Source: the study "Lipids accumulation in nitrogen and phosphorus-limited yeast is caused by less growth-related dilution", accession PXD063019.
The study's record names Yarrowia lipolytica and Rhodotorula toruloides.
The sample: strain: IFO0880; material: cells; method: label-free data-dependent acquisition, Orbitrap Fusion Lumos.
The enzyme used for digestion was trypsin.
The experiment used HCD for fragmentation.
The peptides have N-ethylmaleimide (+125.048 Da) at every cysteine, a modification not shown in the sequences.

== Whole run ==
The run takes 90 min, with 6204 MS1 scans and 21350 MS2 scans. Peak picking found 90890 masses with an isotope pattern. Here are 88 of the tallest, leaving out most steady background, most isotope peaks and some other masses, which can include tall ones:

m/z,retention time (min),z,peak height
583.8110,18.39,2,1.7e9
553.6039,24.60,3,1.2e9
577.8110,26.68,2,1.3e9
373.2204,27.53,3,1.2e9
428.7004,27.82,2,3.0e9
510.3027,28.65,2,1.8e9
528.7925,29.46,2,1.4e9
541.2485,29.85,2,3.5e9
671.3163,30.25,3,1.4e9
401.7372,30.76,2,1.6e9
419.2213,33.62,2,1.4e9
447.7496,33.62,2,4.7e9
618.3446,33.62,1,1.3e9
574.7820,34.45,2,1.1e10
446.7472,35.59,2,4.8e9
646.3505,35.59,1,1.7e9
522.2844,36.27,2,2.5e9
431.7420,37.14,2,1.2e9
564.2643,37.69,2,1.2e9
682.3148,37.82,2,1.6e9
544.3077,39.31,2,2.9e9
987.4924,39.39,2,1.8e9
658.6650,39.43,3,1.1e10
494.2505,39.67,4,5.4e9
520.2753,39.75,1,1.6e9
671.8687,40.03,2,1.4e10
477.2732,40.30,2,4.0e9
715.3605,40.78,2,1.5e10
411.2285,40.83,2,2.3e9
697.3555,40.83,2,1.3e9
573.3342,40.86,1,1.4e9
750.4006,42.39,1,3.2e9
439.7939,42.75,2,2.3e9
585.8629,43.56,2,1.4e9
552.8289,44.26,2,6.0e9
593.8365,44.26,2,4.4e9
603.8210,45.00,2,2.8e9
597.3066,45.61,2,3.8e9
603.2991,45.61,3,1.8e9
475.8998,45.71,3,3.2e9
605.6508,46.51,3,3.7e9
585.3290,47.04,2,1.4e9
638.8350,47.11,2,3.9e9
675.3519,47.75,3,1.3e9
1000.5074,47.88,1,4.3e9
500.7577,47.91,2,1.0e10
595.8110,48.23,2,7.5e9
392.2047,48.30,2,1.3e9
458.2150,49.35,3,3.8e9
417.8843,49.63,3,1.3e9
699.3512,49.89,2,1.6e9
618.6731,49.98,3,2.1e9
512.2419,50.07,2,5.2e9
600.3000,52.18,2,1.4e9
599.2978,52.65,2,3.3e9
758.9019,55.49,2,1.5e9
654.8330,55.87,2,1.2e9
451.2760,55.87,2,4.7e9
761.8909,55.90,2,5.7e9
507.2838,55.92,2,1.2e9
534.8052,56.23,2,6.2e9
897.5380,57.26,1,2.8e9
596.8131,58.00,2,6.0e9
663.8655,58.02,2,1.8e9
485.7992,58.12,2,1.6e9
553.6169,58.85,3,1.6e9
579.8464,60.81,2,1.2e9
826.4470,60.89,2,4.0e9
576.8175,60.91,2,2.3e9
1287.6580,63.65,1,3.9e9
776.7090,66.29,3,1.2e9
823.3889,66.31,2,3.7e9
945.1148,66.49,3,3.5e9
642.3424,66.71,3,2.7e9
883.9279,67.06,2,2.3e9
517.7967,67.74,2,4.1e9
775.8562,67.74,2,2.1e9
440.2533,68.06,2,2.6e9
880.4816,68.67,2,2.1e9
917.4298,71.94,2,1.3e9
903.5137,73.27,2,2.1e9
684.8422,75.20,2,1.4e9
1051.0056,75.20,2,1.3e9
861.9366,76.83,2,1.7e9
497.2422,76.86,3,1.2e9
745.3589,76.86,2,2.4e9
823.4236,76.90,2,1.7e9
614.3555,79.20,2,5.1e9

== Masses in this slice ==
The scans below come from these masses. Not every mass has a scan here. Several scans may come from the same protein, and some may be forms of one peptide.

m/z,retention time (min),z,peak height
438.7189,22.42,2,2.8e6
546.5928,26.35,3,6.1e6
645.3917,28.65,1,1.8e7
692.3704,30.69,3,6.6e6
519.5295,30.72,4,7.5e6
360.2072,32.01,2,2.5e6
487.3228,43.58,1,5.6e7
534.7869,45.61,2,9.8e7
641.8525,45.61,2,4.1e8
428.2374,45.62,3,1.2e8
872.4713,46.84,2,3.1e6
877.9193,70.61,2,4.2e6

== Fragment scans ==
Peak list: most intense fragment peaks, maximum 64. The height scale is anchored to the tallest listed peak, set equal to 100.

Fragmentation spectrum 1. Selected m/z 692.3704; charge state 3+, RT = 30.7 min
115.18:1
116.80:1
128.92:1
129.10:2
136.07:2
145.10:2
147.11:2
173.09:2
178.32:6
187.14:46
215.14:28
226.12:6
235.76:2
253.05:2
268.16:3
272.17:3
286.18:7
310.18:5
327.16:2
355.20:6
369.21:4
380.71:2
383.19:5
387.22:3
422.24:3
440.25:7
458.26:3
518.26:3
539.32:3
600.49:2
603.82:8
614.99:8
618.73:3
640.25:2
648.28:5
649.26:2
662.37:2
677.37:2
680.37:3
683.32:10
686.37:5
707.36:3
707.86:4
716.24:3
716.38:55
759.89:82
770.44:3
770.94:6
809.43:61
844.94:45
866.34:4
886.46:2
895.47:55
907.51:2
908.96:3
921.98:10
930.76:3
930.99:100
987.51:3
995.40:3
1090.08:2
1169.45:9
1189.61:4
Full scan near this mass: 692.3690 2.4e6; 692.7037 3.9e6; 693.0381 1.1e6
Assignment: TLATAVSPQPSTSATPHRPR 0.99
Interpreted peaks:
  272.17 y2 +PR
  603.82 y11++
  716.38 y13++ +PQ
  759.89 y14++ +S
  809.43 y15++ +V
  844.94 y16++ +A
  895.47 y17++ +T
  930.99 y18++ +A
  215.14 b2 +TL
  286.18 b3 +A
  387.22 b4 +T
  458.26 b5 +A
  1189.61 y11-NH3
  707.36 y13-H2O++
  707.86 y13-NH3++
  886.46 y17-H2O++
  921.98 y18-H2O++
  268.16 b3-H2O
  369.21 b4-H2O
  440.25 b5-H2O
  539.32 b6-H2O
  187.14 a2
  686.37 precursor-H2O+++
  145.10 int(AT-CO)
  173.09 int(AT)
  226.12 int(PQ)
  355.20 int(AVSP)

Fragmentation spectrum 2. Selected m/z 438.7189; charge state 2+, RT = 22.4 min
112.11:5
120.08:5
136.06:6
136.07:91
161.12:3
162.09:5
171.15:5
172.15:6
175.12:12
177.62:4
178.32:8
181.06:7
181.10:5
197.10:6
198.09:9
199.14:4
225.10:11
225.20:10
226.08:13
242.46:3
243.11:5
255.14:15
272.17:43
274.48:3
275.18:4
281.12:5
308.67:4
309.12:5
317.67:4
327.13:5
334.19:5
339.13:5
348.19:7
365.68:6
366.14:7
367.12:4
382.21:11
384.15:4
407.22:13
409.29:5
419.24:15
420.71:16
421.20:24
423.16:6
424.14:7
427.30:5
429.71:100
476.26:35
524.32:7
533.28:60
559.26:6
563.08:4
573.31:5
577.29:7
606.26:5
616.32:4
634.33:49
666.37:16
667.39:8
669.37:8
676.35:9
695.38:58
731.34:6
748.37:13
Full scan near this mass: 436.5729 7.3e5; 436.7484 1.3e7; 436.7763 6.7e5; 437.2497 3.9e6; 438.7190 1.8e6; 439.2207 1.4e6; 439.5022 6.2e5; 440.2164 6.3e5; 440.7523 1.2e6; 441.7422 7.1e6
Assignment: QNTGGFPR 0.99
Interpreted peaks:
  175.12 y1 +R
  272.17 y2 +P
  419.24 y3 +F
  476.26 y4 +G
  533.28 y5 +G
  634.33 y6 +T
  317.67 y6++
  748.37 y7 +N
  243.11 b2 +QN
  255.14 y2-NH3
  616.32 y6-H2O
  308.67 y6-H2O++
  365.68 y7-H2O++
  225.10 b2-H2O
  226.08 b2-NH3
  327.13 b3-NH3
  384.15 b4-NH3
  429.71 precursor-H2O++
  120.08 imm(F)

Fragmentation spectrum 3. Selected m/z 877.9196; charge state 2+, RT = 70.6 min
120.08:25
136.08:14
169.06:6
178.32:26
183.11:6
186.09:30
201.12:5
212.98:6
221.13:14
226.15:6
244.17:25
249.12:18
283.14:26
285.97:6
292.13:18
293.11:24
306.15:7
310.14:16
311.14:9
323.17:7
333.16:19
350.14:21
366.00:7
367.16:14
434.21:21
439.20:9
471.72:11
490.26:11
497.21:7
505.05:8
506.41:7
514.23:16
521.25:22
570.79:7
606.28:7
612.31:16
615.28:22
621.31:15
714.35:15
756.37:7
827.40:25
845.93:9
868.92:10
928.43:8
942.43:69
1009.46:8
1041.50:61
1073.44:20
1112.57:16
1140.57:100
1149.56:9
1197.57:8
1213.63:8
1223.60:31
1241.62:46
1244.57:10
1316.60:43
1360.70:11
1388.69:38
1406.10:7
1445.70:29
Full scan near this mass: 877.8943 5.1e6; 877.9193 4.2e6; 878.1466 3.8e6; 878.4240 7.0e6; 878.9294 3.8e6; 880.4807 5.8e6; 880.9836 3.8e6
Assignment: DLRDNNVDVVTFGQY 0.99
Interpreted peaks:
  310.14 y2 +QY
  367.16 y3 +G
  514.23 y4 +F
  615.28 y5 +T
  714.35 y6 +V
  928.43 y8 +DV
  827.40 b7
  942.43 b8 +D
  471.72 b8++
  1041.50 b9 +V
  521.25 b9++
  1140.57 b10 +V
  570.79 b10++
  1241.62 b11 +T
  621.31 b11++
  1388.69 b12 +F
  1445.70 b13 +G
  292.13 y2-H2O
  293.11 y2-NH3
  350.14 y3-NH3
  497.21 y4-NH3
  1223.60 b11-H2O
  612.31 b11-H2O++
  201.12 a2
  1112.57 a10
  1213.63 a11
  868.92 precursor-H2O++
  186.09 int(GQ)
  221.13 int(TF-CO)
  249.12 int(TF)
  306.15 int(TFG)
  333.16 int(FGQ)
  434.21 int(TFGQ)
  120.08 imm(F)
  136.08 imm(Y)

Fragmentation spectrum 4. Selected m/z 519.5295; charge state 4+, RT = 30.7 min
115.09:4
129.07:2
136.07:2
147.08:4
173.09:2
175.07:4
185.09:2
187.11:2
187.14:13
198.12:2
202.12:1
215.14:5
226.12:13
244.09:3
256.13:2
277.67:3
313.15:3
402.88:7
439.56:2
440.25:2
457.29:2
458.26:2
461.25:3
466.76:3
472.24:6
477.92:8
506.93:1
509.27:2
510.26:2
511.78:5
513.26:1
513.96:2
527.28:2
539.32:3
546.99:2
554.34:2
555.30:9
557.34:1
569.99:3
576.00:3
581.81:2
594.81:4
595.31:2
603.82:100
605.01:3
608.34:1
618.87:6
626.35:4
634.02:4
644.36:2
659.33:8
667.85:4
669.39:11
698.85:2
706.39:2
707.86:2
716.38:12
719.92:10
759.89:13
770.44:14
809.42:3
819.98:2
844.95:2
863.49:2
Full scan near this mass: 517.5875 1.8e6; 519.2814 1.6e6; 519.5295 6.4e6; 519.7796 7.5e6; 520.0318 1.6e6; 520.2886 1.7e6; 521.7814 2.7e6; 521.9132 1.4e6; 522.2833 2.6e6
The same neutral mass as scan 1, in a different charge state and at about the same time. The peaks in common include scan 1's b2, b5, y11++, y13++, y14++, y15++ and y16++.
Assignment: TLATAVSPQPSTSATPHRPR 0.99
Interpreted peaks:
  461.25 y8++
  511.78 y9++ +T
  555.30 y10++ +S
  603.82 y11++ +P
  402.88 y11+++
  667.85 y12++ +Q
  716.38 y13++ +P
  477.92 y13+++
  759.89 y14++ +S
  506.93 y14+++
  809.42 y15++ +V
  844.95 y16++ +A
  215.14 b2 +TL
  458.26 b5 +ATA
  557.34 b6 +V
  644.36 b7 +S
  594.81 y11-H2O++
  595.31 y11-NH3++
  659.33 y12-NH3++
  707.86 y13-NH3++
  440.25 b5-H2O
  539.32 b6-H2O
  626.35 b7-H2O
  187.14 a2
  173.09 int(AT)
  185.09 int(SP)
  187.11 int(VS)
  198.12 int(PQ-CO)
  226.12 int(PQ)
  313.15 int(SPQ)

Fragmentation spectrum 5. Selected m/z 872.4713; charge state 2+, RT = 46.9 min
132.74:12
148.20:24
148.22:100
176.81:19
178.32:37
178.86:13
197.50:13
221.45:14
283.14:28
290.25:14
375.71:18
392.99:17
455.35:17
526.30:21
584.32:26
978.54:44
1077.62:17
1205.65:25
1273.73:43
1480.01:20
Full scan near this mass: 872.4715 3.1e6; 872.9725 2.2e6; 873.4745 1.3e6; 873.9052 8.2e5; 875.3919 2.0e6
Assignment: STPANPVVPVANAPPGAGK 0.60
Interpreted peaks:
  526.30 y6
  978.54 y11
  1077.62 y12 +V
  1273.73 y14 +PV
  283.14 int(PAN)

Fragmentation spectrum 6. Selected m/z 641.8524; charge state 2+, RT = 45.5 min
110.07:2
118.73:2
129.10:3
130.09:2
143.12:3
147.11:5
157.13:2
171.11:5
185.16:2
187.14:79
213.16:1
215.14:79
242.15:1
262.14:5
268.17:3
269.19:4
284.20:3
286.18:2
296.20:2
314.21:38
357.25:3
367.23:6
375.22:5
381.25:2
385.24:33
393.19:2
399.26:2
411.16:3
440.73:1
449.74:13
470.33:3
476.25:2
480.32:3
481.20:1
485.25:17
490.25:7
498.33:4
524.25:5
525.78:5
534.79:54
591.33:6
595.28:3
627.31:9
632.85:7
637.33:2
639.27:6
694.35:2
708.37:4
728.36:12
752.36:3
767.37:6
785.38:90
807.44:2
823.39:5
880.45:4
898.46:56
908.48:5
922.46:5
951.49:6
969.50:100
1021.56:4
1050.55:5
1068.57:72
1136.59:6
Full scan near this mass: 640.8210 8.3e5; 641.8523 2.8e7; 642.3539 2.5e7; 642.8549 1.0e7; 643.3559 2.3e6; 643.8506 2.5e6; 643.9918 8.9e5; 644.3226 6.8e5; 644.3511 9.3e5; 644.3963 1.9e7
Assignment: TLVAIGTHDLDK 0.99
Interpreted peaks:
  147.11 y1 +K
  262.14 y2 +D
  375.22 y3 +L
  490.25 y4 +D
  627.31 y5 +H
  728.36 y6 +T
  785.38 y7 +G
  393.19 y7++
  898.46 y8 +I
  449.74 y8++
  969.50 y9 +A
  485.25 y9++
  1068.57 y10 +V
  534.79 y10++
  591.33 y11++ +L
  215.14 b2 +TL
  314.21 b3 +V
  385.24 b4 +A
  498.33 b5 +I
  908.48 b9
  1021.56 b10 +L
  1136.59 b11 +D
  129.10 y1-H2O
  130.09 y1-NH3
  767.37 y7-H2O
  880.45 y8-H2O
  440.73 y8-H2O++
  951.49 y9-H2O
  476.25 y9-H2O++
  1050.55 y10-H2O
  525.78 y10-H2O++
  296.20 b3-H2O
  367.23 b4-H2O
  480.32 b5-H2O
  187.14 a2
  357.25 a4
  470.33 a5
  632.85 precursor-H2O++
  143.12 int(VA-CO)
  171.11 int(VA)
  185.16 int(LV-CO)
  213.16 int(LV)
  242.15 int(AIG)
  284.20 int(LVA)
  411.16 int(GTHD)
  481.20 int(HDLD)
  110.07 imm(H)

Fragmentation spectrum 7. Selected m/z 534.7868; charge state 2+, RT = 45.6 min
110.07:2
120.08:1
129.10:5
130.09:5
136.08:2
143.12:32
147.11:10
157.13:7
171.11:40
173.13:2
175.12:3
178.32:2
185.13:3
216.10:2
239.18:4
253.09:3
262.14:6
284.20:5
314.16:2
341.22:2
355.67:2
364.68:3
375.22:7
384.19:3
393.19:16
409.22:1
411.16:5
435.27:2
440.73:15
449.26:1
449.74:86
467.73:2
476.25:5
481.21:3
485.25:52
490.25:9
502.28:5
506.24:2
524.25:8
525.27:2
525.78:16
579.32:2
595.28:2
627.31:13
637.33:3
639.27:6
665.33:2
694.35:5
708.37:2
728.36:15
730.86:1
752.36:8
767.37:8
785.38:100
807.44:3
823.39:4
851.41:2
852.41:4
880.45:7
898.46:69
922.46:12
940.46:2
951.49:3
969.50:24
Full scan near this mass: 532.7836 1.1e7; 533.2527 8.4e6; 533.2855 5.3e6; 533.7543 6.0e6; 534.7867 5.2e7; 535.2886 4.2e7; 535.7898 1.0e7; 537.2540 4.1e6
Relative to scan 6, the neutral mass is about 214.13 Da lighter. The two peak together, so the shorter may have broken off the longer in the ion source. Shared peaks include that scan's y5, y6, y7, y7++, y8, y8++, y9 and y9++. Shifted by that mass: that scan's b4 to 171.11 (b2 here), b5 to 284.20 (b3 here), b9 to 694.35 (b7 here), b10 to 807.44 (b8 here), b11 to 922.46 (b9 here).
Assignment: VAIGTHDLDK 0.99
Interpreted peaks:
  147.11 y1 +K
  262.14 y2 +D
  375.22 y3 +L
  490.25 y4 +D
  627.31 y5 +H
  314.16 y5++
  728.36 y6 +T
  364.68 y6++
  785.38 y7 +G
  393.19 y7++
  898.46 y8 +I
  449.74 y8++
  969.50 y9 +A
  485.25 y9++
  171.11 b2 +VA
  284.20 b3 +I
  341.22 b4 +G
  579.32 b6 +TH
  694.35 b7 +D
  807.44 b8 +L
  922.46 b9 +D
  129.10 y1-H2O
  130.09 y1-NH3
  355.67 y6-H2O++
  767.37 y7-H2O
  384.19 y7-H2O++
  880.45 y8-H2O
  440.73 y8-H2O++
  951.49 y9-H2O
  476.25 y9-H2O++
  143.12 a2
  525.78 precursor-H2O++
  157.13 int(AI-CO)
  185.13 int(AI)
  253.09 int(HD)
  409.22 int(IGTH)
  411.16 int(GTHD)
  481.21 int(HDLD)
  110.07 imm(H)

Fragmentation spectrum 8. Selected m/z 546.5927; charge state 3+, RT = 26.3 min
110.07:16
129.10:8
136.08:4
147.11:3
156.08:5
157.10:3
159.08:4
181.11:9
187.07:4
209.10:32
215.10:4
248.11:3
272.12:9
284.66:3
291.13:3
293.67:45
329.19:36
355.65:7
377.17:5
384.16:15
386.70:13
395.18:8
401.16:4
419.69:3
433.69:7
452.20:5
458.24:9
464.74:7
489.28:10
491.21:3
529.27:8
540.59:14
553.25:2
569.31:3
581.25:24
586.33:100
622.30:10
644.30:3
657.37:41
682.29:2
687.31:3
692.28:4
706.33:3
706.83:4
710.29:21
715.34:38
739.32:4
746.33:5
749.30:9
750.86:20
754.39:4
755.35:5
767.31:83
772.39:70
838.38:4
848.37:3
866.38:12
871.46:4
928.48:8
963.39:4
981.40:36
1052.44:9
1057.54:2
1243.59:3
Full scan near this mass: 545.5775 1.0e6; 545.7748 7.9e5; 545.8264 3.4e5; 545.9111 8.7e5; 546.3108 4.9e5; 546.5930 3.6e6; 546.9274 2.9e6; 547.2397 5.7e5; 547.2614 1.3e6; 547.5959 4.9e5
Assignment: HAWGEEGVDAPGREK 0.99
Interpreted peaks:
  147.11 y1 +K
  489.28 y4 +GRE
  586.33 y5 +P
  293.67 y5++
  657.37 y6 +A
  329.19 y6++
  772.39 y7 +D
  386.70 y7++
  871.46 y8 +V
  928.48 y9 +G
  464.74 y9++
  1057.54 y10 +E
  529.27 y10++
  1243.59 y12 +GE
  622.30 y12++
  715.34 y13++ +W
  750.86 y14++ +A
  209.10 b2 +HA
  395.18 b3 +W
  452.20 b4 +G
  581.25 b5 +E
  291.13 b5++
  710.29 b6 +E
  355.65 b6++
  767.31 b7 +G
  384.16 b7++
  866.38 b8 +V
  433.69 b8++
  981.40 b9 +D
  491.21 b9++
  1052.44 b10 +A
  746.33 b14++
  129.10 y1-H2O
  569.31 y5-NH3
  284.66 y5-H2O++
  754.39 y7-H2O
  706.33 y13-H2O++
  706.83 y13-NH3++
  377.17 b3-H2O
  692.28 b6-H2O
  749.30 b7-H2O
  848.37 b8-H2O
  963.39 b9-H2O
  181.11 a2
  553.25 a5
  739.32 a7
  838.38 a8
  540.59 precursor-H2O+++
  157.10 int(GV)
  159.08 int(GE-CO)
  187.07 int(GE)
  215.10 int(VD)
  272.12 int(GVD)
  401.16 int(EGVD)
  110.07 imm(H)

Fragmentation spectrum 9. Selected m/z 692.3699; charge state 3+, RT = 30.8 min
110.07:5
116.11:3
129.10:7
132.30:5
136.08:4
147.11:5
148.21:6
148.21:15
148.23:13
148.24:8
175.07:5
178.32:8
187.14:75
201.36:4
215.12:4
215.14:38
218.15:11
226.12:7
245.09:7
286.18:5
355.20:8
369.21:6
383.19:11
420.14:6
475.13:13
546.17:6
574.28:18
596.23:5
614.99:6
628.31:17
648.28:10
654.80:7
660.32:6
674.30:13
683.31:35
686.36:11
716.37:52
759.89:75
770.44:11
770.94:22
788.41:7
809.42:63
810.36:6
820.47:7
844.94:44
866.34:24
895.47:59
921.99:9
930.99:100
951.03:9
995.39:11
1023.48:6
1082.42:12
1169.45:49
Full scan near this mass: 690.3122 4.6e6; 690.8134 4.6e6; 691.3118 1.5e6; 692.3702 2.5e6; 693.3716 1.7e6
The same neutral mass as scan 4, in a different charge state and at about the same time. The peaks in common include that scan's b2, y13++, y14++, y15++ and y16++.
Assignment: TLATAVSPQPSTSATPHRPR 0.90
Interpreted peaks:
  716.37 y13++
  759.89 y14++ +S
  809.42 y15++ +V
  844.94 y16++ +A
  895.47 y17++ +T
  930.99 y18++ +A
  215.14 b2 +TL
  286.18 b3 +A
  921.99 y18-H2O++
  369.21 b4-H2O
  187.14 a2
  686.36 precursor-H2O+++
  226.12 int(PQ)
  355.20 int(AVSP)
  110.07 imm(H)

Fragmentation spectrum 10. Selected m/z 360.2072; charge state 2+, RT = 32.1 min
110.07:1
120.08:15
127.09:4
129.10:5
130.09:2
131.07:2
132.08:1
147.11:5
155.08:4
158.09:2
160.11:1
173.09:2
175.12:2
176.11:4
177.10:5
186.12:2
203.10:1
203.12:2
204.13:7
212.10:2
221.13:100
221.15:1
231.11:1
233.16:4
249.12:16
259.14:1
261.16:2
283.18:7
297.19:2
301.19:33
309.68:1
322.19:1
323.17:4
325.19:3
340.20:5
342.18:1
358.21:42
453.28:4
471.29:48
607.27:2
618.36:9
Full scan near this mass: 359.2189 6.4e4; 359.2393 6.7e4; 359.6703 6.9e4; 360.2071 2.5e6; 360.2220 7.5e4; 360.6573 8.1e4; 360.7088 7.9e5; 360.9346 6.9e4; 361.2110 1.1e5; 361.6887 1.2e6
Assignment: TFLGPGK 0.99
Interpreted peaks:
  147.11 y1 +K
  204.13 y2 +G
  301.19 y3 +P
  358.21 y4 +G
  471.29 y5 +L
  618.36 y6 +F
  309.68 y6++
  249.12 b2 +TF
  129.10 y1-H2O
  130.09 y1-NH3
  186.12 y2-H2O
  283.18 y3-H2O
  340.20 y4-H2O
  231.11 b2-H2O
  221.13 a2
  127.09 int(GP-CO)
  155.08 int(GP)
  212.10 int(GPG)
  233.16 int(FL-CO)
  261.16 int(FL)
  325.19 int(LGPG)
  120.08 imm(F)

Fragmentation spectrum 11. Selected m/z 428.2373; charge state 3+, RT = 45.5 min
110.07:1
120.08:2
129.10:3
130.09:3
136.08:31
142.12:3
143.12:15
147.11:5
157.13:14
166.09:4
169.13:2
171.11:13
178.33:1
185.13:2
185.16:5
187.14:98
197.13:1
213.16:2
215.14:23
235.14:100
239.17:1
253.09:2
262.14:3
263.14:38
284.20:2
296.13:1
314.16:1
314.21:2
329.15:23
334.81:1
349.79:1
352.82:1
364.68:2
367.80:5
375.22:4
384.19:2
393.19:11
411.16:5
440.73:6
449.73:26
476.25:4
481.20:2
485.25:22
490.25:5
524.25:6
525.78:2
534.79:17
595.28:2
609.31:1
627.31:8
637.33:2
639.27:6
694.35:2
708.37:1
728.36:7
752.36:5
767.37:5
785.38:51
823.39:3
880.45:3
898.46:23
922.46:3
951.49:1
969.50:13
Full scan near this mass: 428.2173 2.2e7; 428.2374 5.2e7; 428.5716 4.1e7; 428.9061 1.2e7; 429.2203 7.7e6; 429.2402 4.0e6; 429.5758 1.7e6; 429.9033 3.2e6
The same neutral mass as scan 6, at another charge and at about the same time. Recurring here: that scan's y6, y7, y7++, y8, y8++, y9, y9++ and y10++.
Assignment: TLVAIGTHDLDK 0.99
Interpreted peaks:
  147.11 y1 +K
  262.14 y2 +D
  375.22 y3 +L
  490.25 y4 +D
  627.31 y5 +H
  314.16 y5++
  728.36 y6 +T
  364.68 y6++
  785.38 y7 +G
  393.19 y7++
  898.46 y8 +I
  449.73 y8++
  969.50 y9 +A
  485.25 y9++
  534.79 y10++ +V
  215.14 b2 +TL
  314.21 b3 +V
  129.10 y1-H2O
  130.09 y1-NH3
  767.37 y7-H2O
  384.19 y7-H2O++
  880.45 y8-H2O
  440.73 y8-H2O++
  951.49 y9-H2O
  476.25 y9-H2O++
  525.78 y10-H2O++
  197.13 b2-H2O
  187.14 a2
  143.12 int(VA-CO)
  157.13 int(AI-CO)
  171.11 int(VA)
  185.13 int(AI)
  185.16 int(LV-CO)
  213.16 int(LV)
  253.09 int(HD)
  284.20 int(LVA)
  296.13 int(GTH)
  411.16 int(GTHD)
  481.20 int(HDLD)
  110.07 imm(H)

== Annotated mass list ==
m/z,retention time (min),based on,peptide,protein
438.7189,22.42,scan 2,QNTGGFPR,Vacuolar import and degradation protein 21 (A0A0K3CKG9)
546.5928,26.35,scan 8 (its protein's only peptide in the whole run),HAWGEEGVDAPGREK,"BY PROTMAP: gi|472583074|gb|EMS20728.1| chromosome segregation protein, BIR1 [Rhodosporidium toruloides NP11] (A0A0K3CDD0) (rests on one peptide)"
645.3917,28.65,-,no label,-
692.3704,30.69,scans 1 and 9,TLATAVSPQPSTSATPHRPR,"Lipoyl synthase, mitochondrial (A0A0K3CDC3)"
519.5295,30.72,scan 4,TLATAVSPQPSTSATPHRPR,"Lipoyl synthase, mitochondrial (A0A0K3CDC3)"
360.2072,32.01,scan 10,TFLGPGK,Vacuolar import and degradation protein 21 (A0A0K3CKG9)
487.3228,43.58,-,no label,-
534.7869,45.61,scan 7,VAIGTHDLDK,phenylalanine--tRNA ligase (A0A0K3CC46)
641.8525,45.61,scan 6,TLVAIGTHDLDK,phenylalanine--tRNA ligase (A0A0K3CC46)
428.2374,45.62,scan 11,TLVAIGTHDLDK,phenylalanine--tRNA ligase (A0A0K3CC46)
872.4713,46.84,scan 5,STPANPVVPVANAPPGAGK (uncertain),"Vacuolar import and degradation protein 21 (A0A0K3CKG9), if the peptide is right"
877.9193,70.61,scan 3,DLRDNNVDVVTFGQY,"Lipoyl synthase, mitochondrial (A0A0K3CDC3)"

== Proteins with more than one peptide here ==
- Scans 1, 3, 4 and 9: 2 peptides of Lipoyl synthase, mitochondrial (FGENESH: predicted gene_5.304, A0A0K3CDC3). These scans cover residues 562-581 and 837-851 of its 1051 residues.
- Scans 2 and 10: 2 peptides of Vacuolar import and degradation protein 21 (FGENESH: predicted gene_9.394, A0A0K3CKG9). These scans cover residues 328-334 and 883-890 of its 1056 residues. Scan 5 may belong here too.
- Scans 6, 7 and 11: 2 peptides of phenylalanine--tRNA ligase (FGENESH: predicted gene_3.437, A0A0K3CC46). These scans cover residues 591-602 of its 1136 residues.